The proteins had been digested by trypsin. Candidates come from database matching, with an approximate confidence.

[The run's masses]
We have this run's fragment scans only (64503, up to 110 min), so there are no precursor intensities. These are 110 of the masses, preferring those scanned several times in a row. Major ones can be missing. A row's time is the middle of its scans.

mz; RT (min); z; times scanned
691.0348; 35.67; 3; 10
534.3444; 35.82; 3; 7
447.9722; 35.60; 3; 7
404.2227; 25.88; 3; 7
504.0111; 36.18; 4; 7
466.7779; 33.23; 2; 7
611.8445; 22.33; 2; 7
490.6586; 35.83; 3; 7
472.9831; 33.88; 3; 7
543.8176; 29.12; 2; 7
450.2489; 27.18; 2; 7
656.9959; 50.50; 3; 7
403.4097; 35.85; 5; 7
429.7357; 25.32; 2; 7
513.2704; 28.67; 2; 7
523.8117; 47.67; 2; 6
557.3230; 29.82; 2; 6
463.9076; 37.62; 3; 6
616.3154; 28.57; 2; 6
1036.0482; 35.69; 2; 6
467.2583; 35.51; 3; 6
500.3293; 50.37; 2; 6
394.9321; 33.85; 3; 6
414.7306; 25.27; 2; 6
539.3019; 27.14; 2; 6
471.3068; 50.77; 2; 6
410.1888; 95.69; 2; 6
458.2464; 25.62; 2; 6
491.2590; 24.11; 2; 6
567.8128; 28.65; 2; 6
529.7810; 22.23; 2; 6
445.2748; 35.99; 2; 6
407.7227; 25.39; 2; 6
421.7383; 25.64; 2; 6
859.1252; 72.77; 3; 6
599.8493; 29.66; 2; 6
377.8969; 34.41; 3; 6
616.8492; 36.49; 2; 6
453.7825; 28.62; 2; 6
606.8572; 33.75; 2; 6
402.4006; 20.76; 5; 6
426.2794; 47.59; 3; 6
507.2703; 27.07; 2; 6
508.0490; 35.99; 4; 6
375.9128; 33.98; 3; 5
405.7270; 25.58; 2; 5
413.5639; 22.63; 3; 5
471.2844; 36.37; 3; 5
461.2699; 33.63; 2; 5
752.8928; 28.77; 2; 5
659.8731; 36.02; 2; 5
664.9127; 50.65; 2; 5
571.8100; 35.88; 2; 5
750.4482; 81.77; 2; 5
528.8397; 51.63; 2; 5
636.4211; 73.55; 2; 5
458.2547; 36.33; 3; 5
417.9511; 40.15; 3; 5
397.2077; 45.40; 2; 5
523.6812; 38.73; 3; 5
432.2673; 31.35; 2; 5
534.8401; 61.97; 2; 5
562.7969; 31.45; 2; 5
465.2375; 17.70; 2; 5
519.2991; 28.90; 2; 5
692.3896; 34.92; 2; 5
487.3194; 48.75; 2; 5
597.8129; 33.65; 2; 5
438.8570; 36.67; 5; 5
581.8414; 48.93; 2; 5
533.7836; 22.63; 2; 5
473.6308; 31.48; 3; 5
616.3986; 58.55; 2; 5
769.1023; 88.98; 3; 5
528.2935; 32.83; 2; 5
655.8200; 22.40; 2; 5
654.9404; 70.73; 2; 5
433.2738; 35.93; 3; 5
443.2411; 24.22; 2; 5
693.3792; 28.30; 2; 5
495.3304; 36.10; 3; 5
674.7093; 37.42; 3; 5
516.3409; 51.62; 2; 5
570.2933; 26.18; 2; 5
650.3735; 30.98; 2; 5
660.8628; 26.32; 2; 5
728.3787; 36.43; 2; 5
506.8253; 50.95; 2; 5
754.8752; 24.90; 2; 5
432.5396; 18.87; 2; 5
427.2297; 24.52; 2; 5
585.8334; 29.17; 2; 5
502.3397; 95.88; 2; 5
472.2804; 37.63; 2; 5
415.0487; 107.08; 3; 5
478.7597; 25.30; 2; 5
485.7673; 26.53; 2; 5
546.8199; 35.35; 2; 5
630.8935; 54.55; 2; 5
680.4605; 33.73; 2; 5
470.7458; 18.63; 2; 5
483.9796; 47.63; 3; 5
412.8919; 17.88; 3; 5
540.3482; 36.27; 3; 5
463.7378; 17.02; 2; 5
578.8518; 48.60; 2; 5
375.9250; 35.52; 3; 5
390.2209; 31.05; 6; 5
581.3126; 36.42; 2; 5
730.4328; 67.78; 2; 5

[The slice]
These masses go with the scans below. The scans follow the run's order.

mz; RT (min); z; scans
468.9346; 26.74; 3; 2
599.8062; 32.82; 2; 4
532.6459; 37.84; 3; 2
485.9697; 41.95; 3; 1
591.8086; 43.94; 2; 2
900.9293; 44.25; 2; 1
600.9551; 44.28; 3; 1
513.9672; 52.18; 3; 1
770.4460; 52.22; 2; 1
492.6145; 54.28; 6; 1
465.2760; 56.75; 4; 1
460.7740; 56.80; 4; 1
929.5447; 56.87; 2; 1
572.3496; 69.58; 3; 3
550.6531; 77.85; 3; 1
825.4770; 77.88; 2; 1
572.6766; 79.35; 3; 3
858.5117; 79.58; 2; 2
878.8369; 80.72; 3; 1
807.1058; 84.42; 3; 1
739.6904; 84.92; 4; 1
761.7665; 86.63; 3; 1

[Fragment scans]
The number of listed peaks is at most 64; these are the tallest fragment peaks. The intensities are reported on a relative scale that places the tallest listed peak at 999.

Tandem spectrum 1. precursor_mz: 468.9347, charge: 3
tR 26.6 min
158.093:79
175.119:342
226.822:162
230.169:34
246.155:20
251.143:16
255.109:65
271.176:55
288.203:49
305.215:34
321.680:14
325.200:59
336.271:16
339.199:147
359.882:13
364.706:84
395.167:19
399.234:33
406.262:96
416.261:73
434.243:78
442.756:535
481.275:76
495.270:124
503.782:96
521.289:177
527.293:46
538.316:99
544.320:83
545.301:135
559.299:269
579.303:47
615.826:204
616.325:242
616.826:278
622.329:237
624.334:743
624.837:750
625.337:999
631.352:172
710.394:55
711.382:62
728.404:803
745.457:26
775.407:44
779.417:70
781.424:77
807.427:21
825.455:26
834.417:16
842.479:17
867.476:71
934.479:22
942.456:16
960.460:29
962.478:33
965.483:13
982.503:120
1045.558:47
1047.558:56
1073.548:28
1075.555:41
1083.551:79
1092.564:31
Identified fragments: y1 +R 175.12 | y2 +L 288.20 | y3 +Q 416.26 | y4 +Q 544.32 | y5 +S 631.35 | y6 +P 728.40 | y6++ 364.71 | y7++ +R 442.76 | b1 +(tmtpro)-T 406.26 | b2 +D 521.29 | b3++ +R 339.20 | b6++ +PSQ 495.27 | b7++ +Q 559.30 | y1-NH3 158.09 | y2-NH3 271.18 | y3-NH3 399.23 | y4-NH3 527.29 | y6-H2O 710.39 | y6-NH3 711.38 | y7-NH3 867.48 | y7-NH3++ 434.24 | y8-NH3 982.50 | whole tag 305.22
Leading candidate: (tmtpro)-TDRPSQQLR 0.99

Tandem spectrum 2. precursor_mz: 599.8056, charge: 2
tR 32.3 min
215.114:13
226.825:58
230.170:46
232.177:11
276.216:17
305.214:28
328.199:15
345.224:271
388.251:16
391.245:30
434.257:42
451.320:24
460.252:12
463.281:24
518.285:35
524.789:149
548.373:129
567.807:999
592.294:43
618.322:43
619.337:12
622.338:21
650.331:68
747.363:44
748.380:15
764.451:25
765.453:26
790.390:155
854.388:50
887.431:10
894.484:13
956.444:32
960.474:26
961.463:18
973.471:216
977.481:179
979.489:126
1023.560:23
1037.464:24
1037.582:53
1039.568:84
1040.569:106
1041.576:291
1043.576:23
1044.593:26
Identified fragments: y3 +LGR 345.22 | y4 +D 460.25 | y6 +AS 618.32 | y7 +E 747.36 | b5 854.39 | y2-NH3 215.11 | y3-NH3 328.20 | b5-CH4SO 790.39 | prec-CH4SO++ 567.81 | whole tag 305.21
Leading candidate: (tmtpro)-M(ox)EASDLGR 0.90

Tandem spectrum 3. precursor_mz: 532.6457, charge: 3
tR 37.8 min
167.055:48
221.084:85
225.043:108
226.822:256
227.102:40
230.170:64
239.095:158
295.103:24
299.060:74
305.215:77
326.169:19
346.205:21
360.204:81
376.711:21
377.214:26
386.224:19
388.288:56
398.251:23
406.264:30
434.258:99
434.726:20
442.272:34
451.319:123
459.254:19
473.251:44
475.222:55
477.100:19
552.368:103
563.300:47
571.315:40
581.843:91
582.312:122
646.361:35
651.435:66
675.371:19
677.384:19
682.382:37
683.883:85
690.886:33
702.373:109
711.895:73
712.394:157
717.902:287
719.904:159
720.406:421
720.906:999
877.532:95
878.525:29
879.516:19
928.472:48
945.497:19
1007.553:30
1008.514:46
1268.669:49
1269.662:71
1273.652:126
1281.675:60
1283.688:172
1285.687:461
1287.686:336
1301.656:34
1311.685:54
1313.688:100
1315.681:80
Identified fragments: y1 +K(tmtpro) 451.32 | y2 +T 552.37 | y3 +V 651.44 | y5 +PE 877.53 | y7++ +ER 581.84 | b1 +(tmtpro)-E 434.26 | b2 +E 563.30 | b3++ +R 360.20 | b5 +PE 945.50 | b5++ 473.25 | b3-NH3 702.37 | b5-NH3 928.47 | a1 406.26 | whole tag 305.22
Leading candidate: (tmtpro)-EERPEVTK(tmtpro) 0.90

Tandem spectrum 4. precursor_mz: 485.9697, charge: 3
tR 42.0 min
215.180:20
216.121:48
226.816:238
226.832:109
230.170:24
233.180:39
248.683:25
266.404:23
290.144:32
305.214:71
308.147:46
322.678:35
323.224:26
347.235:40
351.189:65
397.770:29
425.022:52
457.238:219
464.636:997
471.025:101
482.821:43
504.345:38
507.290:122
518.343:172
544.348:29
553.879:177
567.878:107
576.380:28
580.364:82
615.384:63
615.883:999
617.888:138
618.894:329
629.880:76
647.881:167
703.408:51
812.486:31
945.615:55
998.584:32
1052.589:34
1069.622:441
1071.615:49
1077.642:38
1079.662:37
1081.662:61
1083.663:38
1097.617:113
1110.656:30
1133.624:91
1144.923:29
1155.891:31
Identified fragments: b2++ +(tmtpro)-K(tmtpro)G 397.77 | b4++ +LG 482.82 | b5++ +A 518.34 | b6++ +V 567.88 | prec-CH4SO+++ 464.64 | whole tag 305.21
Leading candidate: (tmtpro)-K(tmtpro)GLGAVM(ox)R 0.90

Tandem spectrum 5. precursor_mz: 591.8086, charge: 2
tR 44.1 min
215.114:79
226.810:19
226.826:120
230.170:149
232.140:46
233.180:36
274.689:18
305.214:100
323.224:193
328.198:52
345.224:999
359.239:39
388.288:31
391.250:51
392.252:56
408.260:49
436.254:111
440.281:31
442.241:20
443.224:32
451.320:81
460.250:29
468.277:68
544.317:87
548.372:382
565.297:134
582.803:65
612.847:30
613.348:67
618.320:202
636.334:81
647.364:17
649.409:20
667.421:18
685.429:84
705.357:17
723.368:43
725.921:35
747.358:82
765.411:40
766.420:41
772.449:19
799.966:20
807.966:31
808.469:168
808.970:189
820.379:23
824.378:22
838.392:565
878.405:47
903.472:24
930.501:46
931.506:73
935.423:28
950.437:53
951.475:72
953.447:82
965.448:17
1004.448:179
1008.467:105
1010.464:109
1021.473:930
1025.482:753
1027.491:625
Against scan 2, this peptide measures about 15.99 Da lighter. Shared peaks include scan 2's y3, y4, y6 and y7. Moved by the same mass: that scan's b5 to 838.39.
Identified fragments: y2 +GR 232.14 | y3 +L 345.22 | y4 +D 460.25 | y6 +AS 618.32 | y7 +E 747.36 | b1 +(tmtpro)-M 436.25 | b2 +E 565.30 | b3 +A 636.33 | b4 +S 723.37 | b5 +D 838.39 | b6 +L 951.48 | y2-NH3 215.11 | y3-NH3 328.20 | y4-H2O 442.24 | y4-NH3 443.22 | b4-H2O 705.36 | b5-H2O 820.38 | a1 408.26 | prec-H2O++ 582.80 | whole tag 305.21
Leading candidate: (tmtpro)-MEASDLGR 0.99

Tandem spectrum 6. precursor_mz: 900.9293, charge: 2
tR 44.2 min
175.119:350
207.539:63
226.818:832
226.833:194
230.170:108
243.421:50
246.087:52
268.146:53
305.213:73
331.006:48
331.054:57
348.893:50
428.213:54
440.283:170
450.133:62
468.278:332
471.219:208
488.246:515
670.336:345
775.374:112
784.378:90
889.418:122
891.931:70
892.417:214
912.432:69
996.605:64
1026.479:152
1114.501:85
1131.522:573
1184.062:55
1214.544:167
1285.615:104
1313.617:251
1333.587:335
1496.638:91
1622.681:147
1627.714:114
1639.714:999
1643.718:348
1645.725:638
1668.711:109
Identified fragments: y1 +R 175.12 | y4 +PTD 488.25 | y7 +MGV 775.37 | y8 +N 889.42 | y10 +NQ 1131.52 | y12 +SD 1333.59 | b1 +(tmtpro)-Y 468.28 | b3 +SD 670.34 | b4 +N 784.38 | b5 +Q 912.43 | b6 +N 1026.48 | b8 +MG 1214.54 | b9 +V 1313.62 | y4-NH3 471.22 | y10-NH3 1114.50 | a1 440.28 | a9 1285.62 | prec-H2O++ 891.93 | prec-NH3++ 892.42 | whole tag 305.21
Leading candidate: (tmtpro)-YSDNQNMGVPTDR 0.99

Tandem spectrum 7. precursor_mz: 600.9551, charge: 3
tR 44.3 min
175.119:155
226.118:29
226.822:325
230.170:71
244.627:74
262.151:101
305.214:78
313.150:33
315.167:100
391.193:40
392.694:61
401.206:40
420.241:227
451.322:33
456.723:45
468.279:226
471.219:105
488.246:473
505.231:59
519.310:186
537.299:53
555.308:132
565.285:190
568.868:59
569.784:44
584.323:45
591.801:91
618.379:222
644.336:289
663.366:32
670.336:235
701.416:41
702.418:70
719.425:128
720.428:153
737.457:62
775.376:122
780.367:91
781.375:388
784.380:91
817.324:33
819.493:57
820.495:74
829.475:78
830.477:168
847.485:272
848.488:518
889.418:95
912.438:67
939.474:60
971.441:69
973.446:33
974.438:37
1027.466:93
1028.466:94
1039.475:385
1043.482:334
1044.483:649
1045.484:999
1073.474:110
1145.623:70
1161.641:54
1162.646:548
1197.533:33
Same neutral mass as scan 6, in a different charge state and at about the same time. Recurring here: that scan's b1, b3, b4, b5, y1, y4, y7 and y8.
Identified fragments: y1 +R 175.12 | y3 +TD 391.19 | y4 +P 488.25 | y4++ 244.63 | y6 +GV 644.34 | y7 +M 775.38 | y8 +N 889.42 | b1 +(tmtpro)-Y 468.28 | b2 +S 555.31 | b3 +D 670.34 | b4 +N 784.38 | b5 +Q 912.44 | y4-NH3 471.22 | b2-H2O 537.30 | whole tag 305.21
Leading candidate: (tmtpro)-YSDNQNMGVPTDR 0.99

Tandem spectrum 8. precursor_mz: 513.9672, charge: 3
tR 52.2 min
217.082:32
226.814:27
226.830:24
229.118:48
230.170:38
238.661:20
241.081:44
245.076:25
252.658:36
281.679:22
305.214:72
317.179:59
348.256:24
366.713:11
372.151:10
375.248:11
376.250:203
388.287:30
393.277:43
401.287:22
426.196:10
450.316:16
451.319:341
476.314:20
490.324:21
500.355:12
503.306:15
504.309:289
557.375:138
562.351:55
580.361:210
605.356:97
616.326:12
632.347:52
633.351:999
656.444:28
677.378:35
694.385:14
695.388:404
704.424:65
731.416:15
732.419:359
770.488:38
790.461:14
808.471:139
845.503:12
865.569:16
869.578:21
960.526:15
Identified fragments: y1 +K(tmtpro) 451.32 | y2 +E 580.36 | y3 +D 695.39 | y4 +I 808.47 | b1 +(tmtpro)-A 376.25 | b2 +Q 504.31 | b3 +E 633.35 | b4 +V 732.42 | b5 +I 845.50 | b6 +D 960.53 | y2-H2O 562.35 | y2-H2O++ 281.68 | y3-H2O 677.38 | y4-H2O 790.46 | b3-NH3 616.33 | a1 348.26 | a2 476.31 | a3 605.36 | a4 704.42 | int. DE-CO 217.08 | int. EV 229.12 | int. DE 245.08 | whole tag 305.21
Leading candidate: (tmtpro)-AQEVIDEK(tmtpro) 0.99

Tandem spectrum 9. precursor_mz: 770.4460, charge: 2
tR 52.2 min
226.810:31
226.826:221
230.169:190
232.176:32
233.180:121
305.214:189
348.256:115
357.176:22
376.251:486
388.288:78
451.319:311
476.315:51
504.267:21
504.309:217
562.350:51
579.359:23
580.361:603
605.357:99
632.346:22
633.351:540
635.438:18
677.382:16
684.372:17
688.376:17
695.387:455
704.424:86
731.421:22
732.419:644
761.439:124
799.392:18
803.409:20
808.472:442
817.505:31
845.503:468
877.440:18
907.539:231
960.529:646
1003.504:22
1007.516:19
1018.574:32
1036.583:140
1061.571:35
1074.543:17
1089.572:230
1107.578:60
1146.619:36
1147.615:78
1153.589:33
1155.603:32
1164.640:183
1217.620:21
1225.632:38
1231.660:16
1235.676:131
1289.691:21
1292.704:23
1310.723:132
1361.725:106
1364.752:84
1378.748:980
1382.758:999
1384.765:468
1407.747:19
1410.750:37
The same neutral mass as scan 8, in a different charge state and at about the same time. The peaks in common include that scan's b3, b4, b5, b6, y1, y2, y3 and y4.
Identified fragments: y1 +K(tmtpro) 451.32 | y2 +E 580.36 | y3 +D 695.39 | y4 +I 808.47 | y5 +V 907.54 | y6 +E 1036.58 | y7 +Q 1164.64 | b1 +(tmtpro)-A 376.25 | b2 +Q 504.31 | b3 +E 633.35 | b4 +V 732.42 | b5 +I 845.50 | b6 +D 960.53 | b7 +E 1089.57 | y2-H2O 562.35 | y3-H2O 677.38 | y6-H2O 1018.57 | y7-H2O 1146.62 | y7-NH3 1147.62 | a1 348.26 | a2 476.32 | a3 605.36 | a4 704.42 | a5 817.51 | a7 1061.57 | prec-H2O++ 761.44 | int. QEV 357.18 | whole tag 305.21
Leading candidate: (tmtpro)-AQEVIDEK(tmtpro) 0.99

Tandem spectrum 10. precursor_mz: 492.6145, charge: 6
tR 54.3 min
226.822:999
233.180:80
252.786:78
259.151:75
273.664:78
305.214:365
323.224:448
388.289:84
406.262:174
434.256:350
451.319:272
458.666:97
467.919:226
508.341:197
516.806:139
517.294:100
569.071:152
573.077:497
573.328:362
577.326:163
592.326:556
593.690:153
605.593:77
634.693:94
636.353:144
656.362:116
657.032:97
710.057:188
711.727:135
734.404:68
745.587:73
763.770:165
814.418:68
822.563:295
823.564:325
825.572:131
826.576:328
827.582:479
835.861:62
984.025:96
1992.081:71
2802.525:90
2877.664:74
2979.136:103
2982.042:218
Identified fragments: -
Leading candidate: unidentified

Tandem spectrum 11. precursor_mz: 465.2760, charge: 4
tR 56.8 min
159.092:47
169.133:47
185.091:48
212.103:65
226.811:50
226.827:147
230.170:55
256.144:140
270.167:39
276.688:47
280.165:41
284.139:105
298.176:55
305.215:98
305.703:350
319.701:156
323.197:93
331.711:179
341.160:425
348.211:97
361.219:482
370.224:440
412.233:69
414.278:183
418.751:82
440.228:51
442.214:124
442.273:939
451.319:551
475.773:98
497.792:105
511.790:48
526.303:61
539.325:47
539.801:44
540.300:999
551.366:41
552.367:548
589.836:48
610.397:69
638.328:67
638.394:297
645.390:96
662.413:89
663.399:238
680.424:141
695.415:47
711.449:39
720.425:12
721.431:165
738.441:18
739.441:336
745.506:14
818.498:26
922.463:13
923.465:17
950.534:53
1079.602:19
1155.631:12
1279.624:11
Identified fragments: y1 +K(tmtpro) 451.32 | y2 +T 552.37 | y2++ 276.69 | y3 +Q 680.42 | b1 +(tmtpro)-H 442.27 | b2 +P 539.33 | b2++ 270.17 | b3 +V 638.39 | b3++ 319.70 | b4 +T 739.44 | b4++ 370.22 | b5++ +P 418.75 | b6++ +W 511.79 | b7 +G 1079.60 | b7++ 540.30 | b8++ +V 589.84 | y3-H2O 662.41 | y3-NH3 663.40 | y3-H2O++ 331.71 | b4-H2O 721.43 | b4-H2O++ 361.22 | a1 414.28 | a3 610.40 | a4 711.45 | int. PW-CO 256.14 | int. PVT-H2O 280.17 | int. PW 284.14 | int. PVT 298.18 | int. PWG 341.16 | int. PWGV 440.23 | int. PVTPWG 638.33 | immonium W 159.09 | whole tag 305.22
Leading candidate: (tmtpro)-HPVTPWGVQTK(tmtpro) 0.99

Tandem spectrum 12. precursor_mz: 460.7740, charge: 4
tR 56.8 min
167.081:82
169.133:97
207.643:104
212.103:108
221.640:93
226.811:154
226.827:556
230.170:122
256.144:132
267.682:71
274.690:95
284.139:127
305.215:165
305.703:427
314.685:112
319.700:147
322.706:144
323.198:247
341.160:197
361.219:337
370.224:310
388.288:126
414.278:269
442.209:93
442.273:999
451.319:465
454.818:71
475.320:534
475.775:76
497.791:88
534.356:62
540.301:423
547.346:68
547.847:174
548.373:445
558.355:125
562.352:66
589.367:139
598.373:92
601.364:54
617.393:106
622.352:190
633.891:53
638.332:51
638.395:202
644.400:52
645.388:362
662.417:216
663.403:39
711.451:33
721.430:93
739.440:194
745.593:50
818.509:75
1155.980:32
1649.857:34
Compared with scan 11, this peptide measures about 18.01 Da lighter. The peaks in common include that scan's b1, b3, b3++, b4, b4++, b7++ and y1. Moved by the same mass, divided by the ion's charge: scan 11's y2 to 534.36, y2++ to 267.68, y3 to 662.42.
Identified fragments: y1 +K(tmtpro) 451.32 | y2 +T(-h2o) 534.36 | y2++ 267.68 | y3 +Q 662.42 | y5 +GV 818.51 | b1 +(tmtpro)-H 442.27 | b1++ 221.64 | b3 +PV 638.40 | b3++ 319.70 | b4 +T 739.44 | b4++ 370.22 | b7++ +PWG 540.30 | y3-H2O 644.40 | y3-NH3 645.39 | y3-H2O++ 322.71 | y3-NH3++ 323.20 | b4-H2O 721.43 | b4-H2O++ 361.22 | a1 414.28 | a4 711.45 | int. QT(-h2o) 212.10 | int. PW-CO 256.14 | int. PW 284.14 | int. PWG 341.16 | int. TPWG 442.21 | int. PVTPWG 638.33 | whole tag 305.22
Leading candidate: (tmtpro)-HPVTPWGVQT(-h2o)K(tmtpro) 0.90

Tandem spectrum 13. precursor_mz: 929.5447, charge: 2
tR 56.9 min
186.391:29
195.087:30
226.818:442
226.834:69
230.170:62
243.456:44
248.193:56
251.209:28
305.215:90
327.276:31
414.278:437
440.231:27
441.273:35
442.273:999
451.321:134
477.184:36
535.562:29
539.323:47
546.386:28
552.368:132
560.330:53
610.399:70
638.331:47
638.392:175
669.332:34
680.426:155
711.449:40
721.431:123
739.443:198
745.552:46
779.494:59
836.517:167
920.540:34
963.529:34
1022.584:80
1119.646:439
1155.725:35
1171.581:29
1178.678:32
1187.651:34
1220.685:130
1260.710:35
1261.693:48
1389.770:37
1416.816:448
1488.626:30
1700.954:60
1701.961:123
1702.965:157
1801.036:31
Same neutral mass as scan 11, in a different charge state and at about the same time. Shared peaks include scan 11's b1, b2, b3, b4, y1, y2 and y3.
Identified fragments: y1 +K(tmtpro) 451.32 | y2 +T 552.37 | y3 +Q 680.43 | y4 +V 779.49 | y5 +G 836.52 | y7 +PW 1119.65 | y7++ 560.33 | y8 +T 1220.69 | y10 +PV 1416.82 | b1 +(tmtpro)-H 442.27 | b2 +P 539.32 | b3 +V 638.39 | b4 +T 739.44 | b6 +PW 1022.58 | b4-H2O 721.43 | b10-H2O 1389.77 | a1 414.28 | a3 610.40 | a4 711.45 | prec-H2O++ 920.54 | int. PWGV 440.23 | int. PVTPWG 638.33 | int. PWGVQT 669.33 | whole tag 305.22
Leading candidate: (tmtpro)-HPVTPWGVQTK(tmtpro) 0.99

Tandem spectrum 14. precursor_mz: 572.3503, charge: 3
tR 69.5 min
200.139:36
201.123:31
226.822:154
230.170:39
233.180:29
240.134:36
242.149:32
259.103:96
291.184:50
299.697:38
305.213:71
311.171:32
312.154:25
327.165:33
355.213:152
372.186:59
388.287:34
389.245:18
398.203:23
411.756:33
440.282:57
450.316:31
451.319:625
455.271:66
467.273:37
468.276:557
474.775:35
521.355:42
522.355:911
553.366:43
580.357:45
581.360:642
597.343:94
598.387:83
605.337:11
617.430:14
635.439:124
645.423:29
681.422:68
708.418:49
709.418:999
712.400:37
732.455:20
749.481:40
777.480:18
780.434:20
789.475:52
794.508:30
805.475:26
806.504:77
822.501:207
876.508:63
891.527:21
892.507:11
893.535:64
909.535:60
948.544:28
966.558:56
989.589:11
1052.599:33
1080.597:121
Identified fragments: y1 +K(tmtpro) 451.32 | y2 +A 522.36 | y3 +L 635.44 | y4 +N 749.48 | y5 +G 806.50 | y6 +S 893.54 | b1 +(tmtpro)-Y 468.28 | b2 +I 581.36 | b3 +Q 709.42 | b4 +I 822.50 | b5 +S 909.54 | b6 +G 966.56 | b7 +N 1080.60 | y3-H2O 617.43 | y4-NH3 732.46 | y5-NH3 789.48 | y6-NH3 876.51 | y7-NH3 989.59 | b4-NH3 805.48 | b5-H2O 891.53 | b5-NH3 892.51 | b6-H2O 948.54 | a1 440.28 | a2 553.37 | a3 681.42 | a4 794.51 | a7 1052.60 | int. IS 201.12 | int. IQ 242.15 | int. SGN 259.10 | int. ISGN 372.19 | whole tag 305.21
Leading candidate: (tmtpro)-YIQISGNLAK(tmtpro) 0.99

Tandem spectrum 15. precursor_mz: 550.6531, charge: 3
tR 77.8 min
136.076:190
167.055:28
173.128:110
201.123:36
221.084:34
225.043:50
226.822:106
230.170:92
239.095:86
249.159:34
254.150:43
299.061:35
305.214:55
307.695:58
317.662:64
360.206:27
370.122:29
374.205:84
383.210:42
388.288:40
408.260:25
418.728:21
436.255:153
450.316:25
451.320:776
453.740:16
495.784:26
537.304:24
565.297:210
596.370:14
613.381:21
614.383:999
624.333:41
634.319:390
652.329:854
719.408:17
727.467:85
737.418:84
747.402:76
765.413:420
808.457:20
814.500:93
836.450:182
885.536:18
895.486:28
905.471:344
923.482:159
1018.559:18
Identified fragments: y1 +K(tmtpro) 451.32 | y2 +Y 614.38 | y2++ 307.70 | y3 +L 727.47 | y4 +S 814.50 | y5 +A 885.54 | b1 +(tmtpro)-M 436.26 | b2 +E 565.30 | b3 +S 652.33 | b4 +L 765.41 | b5 +A 836.45 | b6 +S 923.48 | y2-H2O 596.37 | b3-H2O 634.32 | b4-H2O 747.40 | b6-H2O 905.47 | b7-H2O 1018.56 | a1 408.26 | a2 537.30 | a3 624.33 | a4 737.42 | a5 808.46 | a6 895.49 | int. SL-CO 173.13 | int. SL 201.12 | immonium Y 136.08 | whole tag 305.21
Leading candidate: (tmtpro)-MESLASLYK(tmtpro) 0.99

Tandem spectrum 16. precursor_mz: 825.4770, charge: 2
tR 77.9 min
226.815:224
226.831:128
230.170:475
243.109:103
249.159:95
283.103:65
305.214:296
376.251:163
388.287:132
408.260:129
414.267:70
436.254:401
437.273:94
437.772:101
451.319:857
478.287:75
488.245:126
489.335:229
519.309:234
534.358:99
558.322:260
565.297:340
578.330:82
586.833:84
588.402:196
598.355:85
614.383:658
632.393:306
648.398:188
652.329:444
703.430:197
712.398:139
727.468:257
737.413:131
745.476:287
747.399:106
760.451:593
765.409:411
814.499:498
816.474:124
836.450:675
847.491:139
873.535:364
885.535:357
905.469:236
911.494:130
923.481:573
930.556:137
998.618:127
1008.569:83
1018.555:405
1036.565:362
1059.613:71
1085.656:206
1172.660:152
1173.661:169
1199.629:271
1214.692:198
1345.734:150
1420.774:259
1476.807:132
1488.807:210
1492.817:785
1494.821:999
Same neutral mass as scan 15, at another charge and at about the same time. The peaks in common include that scan's b4, b5, b6, y1, y2, y3, y4 and y5.
Identified fragments: y1 +K(tmtpro) 451.32 | y2 +Y 614.38 | y3 +L 727.47 | y4 +S 814.50 | y5 +A 885.54 | y6 +L 998.62 | y7 +S 1085.66 | y8 +E 1214.69 | b1 +(tmtpro)-M 436.25 | b2 +E 565.30 | b3 +S 652.33 | b4 +L 765.41 | b5 +A 836.45 | b6 +S 923.48 | b7 +L 1036.57 | b8 +Y 1199.63 | b4-H2O 747.40 | b6-H2O 905.47 | b7-H2O 1018.56 | a1 408.26 | a4 737.41 | a7 1008.57 | prec-H2O++ 816.47 | whole tag 305.21
Leading candidate: (tmtpro)-MESLASLYK(tmtpro) 0.99
Likely also present: (tmtpro)-ALVDGIGQGGIYLAQNM(ox)K(tmtpro), 3+, precursor 824.80. Ions: b2 489.34 | b3 588.40 | y2 598.36 | b4 703.43 | y3 712.40 | b5 760.45 | b6 873.54 | y5 911.49 | b7 930.56 | b10 1172.66

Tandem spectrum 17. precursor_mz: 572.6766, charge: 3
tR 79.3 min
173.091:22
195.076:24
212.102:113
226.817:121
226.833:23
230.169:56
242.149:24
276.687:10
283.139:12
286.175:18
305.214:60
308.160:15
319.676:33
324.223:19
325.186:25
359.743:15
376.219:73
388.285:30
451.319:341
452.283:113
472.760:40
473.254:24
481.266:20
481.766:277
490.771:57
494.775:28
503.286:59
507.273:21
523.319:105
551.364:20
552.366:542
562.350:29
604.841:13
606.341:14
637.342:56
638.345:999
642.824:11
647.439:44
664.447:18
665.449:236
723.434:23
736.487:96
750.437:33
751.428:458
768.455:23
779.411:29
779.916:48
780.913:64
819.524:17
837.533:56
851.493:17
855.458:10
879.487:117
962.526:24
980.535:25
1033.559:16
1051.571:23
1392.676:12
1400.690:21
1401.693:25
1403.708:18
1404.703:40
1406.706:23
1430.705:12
Identified fragments: y1 +K(tmtpro) 451.32 | y2 +T 552.37 | y2++ 276.69 | y3 +L 665.45 | y4 +A 736.49 | y5 +T 837.53 | b1 +(tmtpro)-F 452.28 | b2 +A 523.32 | b3 +D 638.35 | b4 +L 751.43 | b5 +Q 879.49 | b6 +T 980.54 | b7 +A 1051.57 | y3-H2O 647.44 | y3-H2O++ 324.22 | y4-H2O++ 359.74 | y5-H2O 819.52 | b6-H2O 962.53 | b7-H2O 1033.56 | a4 723.43 | a5 851.49 | int. TA 173.09 | int. LQ 242.15 | int. TAL 286.18 | whole tag 305.21
Leading candidate: (tmtpro)-FADLQTALTK(tmtpro) 0.99

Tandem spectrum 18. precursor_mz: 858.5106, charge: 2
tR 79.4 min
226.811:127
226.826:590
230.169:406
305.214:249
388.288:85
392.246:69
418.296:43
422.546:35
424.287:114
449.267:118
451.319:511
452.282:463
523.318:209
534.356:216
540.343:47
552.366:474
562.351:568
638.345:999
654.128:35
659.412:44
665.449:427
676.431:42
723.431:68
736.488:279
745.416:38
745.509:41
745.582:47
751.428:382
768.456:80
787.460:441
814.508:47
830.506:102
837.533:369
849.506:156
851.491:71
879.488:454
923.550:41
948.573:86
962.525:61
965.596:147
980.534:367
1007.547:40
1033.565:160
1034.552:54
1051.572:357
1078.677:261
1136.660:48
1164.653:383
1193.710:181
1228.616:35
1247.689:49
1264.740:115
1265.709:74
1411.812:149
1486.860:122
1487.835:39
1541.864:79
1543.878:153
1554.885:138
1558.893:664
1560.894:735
The same neutral mass as scan 17, at another charge and at about the same time. Shared peaks include scan 17's b5, b6, b7, y1, y2, y3, y4 and y5.
Identified fragments: y1 +K(tmtpro) 451.32 | y2 +T 552.37 | y3 +L 665.45 | y4 +A 736.49 | y5 +T 837.53 | y6 +Q 965.60 | y7 +L 1078.68 | y8 +D 1193.71 | y9 +A 1264.74 | b1 +(tmtpro)-F 452.28 | b2 +A 523.32 | b3 +D 638.35 | b4 +L 751.43 | b5 +Q 879.49 | b6 +T 980.53 | b7 +A 1051.57 | b8 +L 1164.65 | b9 +T 1265.71 | y2-H2O 534.36 | y6-NH3 948.57 | b6-H2O 962.53 | b7-H2O 1033.57 | b7-NH3 1034.55 | b9-H2O 1247.69 | a1 424.29 | a4 723.43 | a5 851.49 | a8 1136.66 | prec-H2O++ 849.51 | whole tag 305.21
Leading candidate: (tmtpro)-FADLQTALTK(tmtpro) 0.99

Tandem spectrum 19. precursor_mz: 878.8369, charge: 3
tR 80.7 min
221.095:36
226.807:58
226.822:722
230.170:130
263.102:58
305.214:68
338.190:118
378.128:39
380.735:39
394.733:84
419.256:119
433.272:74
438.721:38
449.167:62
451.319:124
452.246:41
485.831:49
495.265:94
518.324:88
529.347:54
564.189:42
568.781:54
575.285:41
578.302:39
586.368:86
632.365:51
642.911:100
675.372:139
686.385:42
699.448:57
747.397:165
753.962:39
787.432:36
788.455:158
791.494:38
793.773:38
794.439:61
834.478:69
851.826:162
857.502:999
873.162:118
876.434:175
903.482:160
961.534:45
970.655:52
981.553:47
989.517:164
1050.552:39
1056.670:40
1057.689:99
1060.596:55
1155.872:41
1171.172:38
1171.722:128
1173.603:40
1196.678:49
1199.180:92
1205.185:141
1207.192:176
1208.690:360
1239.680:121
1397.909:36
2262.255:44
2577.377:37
Identified fragments: y1 +K(tmtpro) 451.32 | y3 +SK(tmtpro) 970.66 | y3++ 485.83 | y4 +S 1057.69 | y4++ 529.35 | y5 +N 1171.72 | y5++ 586.37 | y6++ +L 642.91 | y7 +L 1397.91 | y7++ 699.45 | b1 +(tmtpro)-N 419.26 | b2 +V 518.32 | b3 +N 632.37 | b4 +D 747.40 | b5 +E 876.43 | b6 +L 989.52 | b8-CH4SO 1173.60 | prec-CH4SO+++ 857.50 | prec-NH3+++ 873.16 | whole tag 305.21
Leading candidate: (tmtpro)-NVNDELM(ox)TLLNSSK(tmtpro)K(tmtpro) 0.99

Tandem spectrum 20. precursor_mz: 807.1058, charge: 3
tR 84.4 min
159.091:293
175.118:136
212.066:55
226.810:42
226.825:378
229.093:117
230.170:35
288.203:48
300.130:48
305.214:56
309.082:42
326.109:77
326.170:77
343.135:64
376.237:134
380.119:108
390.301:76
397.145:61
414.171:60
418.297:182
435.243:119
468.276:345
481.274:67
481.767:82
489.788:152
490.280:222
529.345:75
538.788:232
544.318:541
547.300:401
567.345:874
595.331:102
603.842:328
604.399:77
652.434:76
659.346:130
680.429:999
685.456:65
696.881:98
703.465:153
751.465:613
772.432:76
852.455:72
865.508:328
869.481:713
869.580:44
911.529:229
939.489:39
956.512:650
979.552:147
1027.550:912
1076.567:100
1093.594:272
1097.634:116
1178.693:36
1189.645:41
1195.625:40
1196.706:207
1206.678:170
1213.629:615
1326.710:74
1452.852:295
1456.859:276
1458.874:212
Identified fragments: y1 +R 175.12 | y2 +L 288.20 | y4 +QQ 544.32 | y5 +D 659.35 | y6 +L 772.43 | y7 +P 869.48 | y7++ 435.24 | y8 +S 956.51 | y9 +A 1027.55 | y10 +W 1213.63 | y11 +L 1326.71 | b1 +(tmtpro)-Y 468.28 | b2 +V 567.35 | b3 +I 680.43 | b4 +A 751.47 | b5 +N 865.51 | b6 +N 979.55 | b7 +N 1093.59 | b8 +L 1206.68 | y7-NH3 852.46 | y8-NH3 939.49 | y10-H2O 1195.63 | b7-NH3 1076.57 | b8-NH3 1189.65 | a3 652.43 | int. NN 229.09 | int. ANN 300.13 | int. PLD 326.17 | int. NNN 343.14 | int. ANNN 414.17 | immonium W 159.09 | whole tag 305.21
Leading candidate: (tmtpro)-YVIANNNLWASPLDQQLR 0.99

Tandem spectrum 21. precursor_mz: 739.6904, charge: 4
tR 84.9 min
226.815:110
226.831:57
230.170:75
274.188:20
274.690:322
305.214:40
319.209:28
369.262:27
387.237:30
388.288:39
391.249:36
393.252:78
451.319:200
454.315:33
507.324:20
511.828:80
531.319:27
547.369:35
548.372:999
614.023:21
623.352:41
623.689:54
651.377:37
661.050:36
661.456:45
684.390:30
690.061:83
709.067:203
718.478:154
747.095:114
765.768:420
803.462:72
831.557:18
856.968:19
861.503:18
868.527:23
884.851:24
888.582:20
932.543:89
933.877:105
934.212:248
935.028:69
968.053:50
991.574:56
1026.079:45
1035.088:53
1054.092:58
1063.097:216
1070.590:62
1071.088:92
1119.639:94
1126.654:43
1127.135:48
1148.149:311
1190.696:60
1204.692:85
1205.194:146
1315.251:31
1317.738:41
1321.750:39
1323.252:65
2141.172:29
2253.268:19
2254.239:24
Identified fragments: y1 +K(tmtpro) 451.32 | y2 +P 548.37 | y2++ 274.69 | y3 +L 661.46 | y4 +G 718.48 | y5 +I 831.56 | y6 +G 888.58 | b1++ +(tmtpro)-K(tmtpro) 369.26 | b3++ +AV 454.32 | b4++ +D 511.83 | b9+++ 531.32 | b11+++ +FE 623.35 | b12+++ +L 661.05 | b13+++ +S 690.06 | b14++ +G 1063.10 | b14+++ 709.07 | b15++ +I 1119.64 | b16++ +G 1148.15 | b16+++ 765.77 | b17++ +L 1204.69 | b17+++ 803.46 | b6-NH3 1190.70 | b13-NH3++ 1026.08 | b14-H2O++ 1054.09 | whole tag 305.21 | b11+++ M+1 623.69 | b17++ M+1 1205.19
Leading candidate: (tmtpro)-K(tmtpro)AVDNALRDFELSGIGLPK(tmtpro) 0.99

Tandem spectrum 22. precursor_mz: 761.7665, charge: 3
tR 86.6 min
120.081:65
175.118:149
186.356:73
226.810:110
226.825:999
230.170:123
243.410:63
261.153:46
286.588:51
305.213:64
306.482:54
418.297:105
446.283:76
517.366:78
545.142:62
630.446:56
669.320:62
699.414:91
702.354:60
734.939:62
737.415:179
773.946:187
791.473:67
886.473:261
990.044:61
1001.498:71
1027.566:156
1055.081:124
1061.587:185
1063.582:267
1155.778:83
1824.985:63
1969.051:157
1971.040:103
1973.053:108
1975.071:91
Identified fragments: y1 +R 175.12 | y6 702.35 | y8 +AI 886.47 | y9 +D 1001.50 | y11++ +IK(tmtpro) 773.95 | b4 737.42 | b7++ +IK(tmtpro)D 699.41 | b8++ +A 734.94 | b9++ +I 791.47 | b14++ 1055.08 | immonium F 120.08 | whole tag 305.21
Leading candidate: (tmtpro)-GIFDIK(tmtpro)DAINQVADR 0.90

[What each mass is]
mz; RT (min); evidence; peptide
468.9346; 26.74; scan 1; (tmtpro)-TDRPSQQLR
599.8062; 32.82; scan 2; (tmtpro)-M(ox)EASDLGR
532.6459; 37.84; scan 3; (tmtpro)-EERPEVTK(tmtpro)
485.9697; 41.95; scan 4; (tmtpro)-K(tmtpro)GLGAVM(ox)R
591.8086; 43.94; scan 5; (tmtpro)-MEASDLGR
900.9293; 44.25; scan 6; (tmtpro)-YSDNQNMGVPTDR
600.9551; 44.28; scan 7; (tmtpro)-YSDNQNMGVPTDR
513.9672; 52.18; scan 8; (tmtpro)-AQEVIDEK(tmtpro)
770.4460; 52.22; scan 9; (tmtpro)-AQEVIDEK(tmtpro)
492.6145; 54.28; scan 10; unassigned
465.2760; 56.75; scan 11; (tmtpro)-HPVTPWGVQTK(tmtpro)
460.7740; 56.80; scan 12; (tmtpro)-HPVTPWGVQT(-h2o)K(tmtpro)
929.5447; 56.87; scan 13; (tmtpro)-HPVTPWGVQTK(tmtpro)
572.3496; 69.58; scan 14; (tmtpro)-YIQISGNLAK(tmtpro)
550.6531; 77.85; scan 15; (tmtpro)-MESLASLYK(tmtpro)
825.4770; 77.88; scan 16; (tmtpro)-MESLASLYK(tmtpro)
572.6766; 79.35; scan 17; (tmtpro)-FADLQTALTK(tmtpro)
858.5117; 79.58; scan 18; (tmtpro)-FADLQTALTK(tmtpro)
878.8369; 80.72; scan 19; (tmtpro)-NVNDELM(ox)TLLNSSK(tmtpro)K(tmtpro)
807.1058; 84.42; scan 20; (tmtpro)-YVIANNNLWASPLDQQLR
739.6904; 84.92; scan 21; (tmtpro)-K(tmtpro)AVDNALRDFELSGIGLPK(tmtpro)
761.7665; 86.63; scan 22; (tmtpro)-GIFDIK(tmtpro)DAINQVADR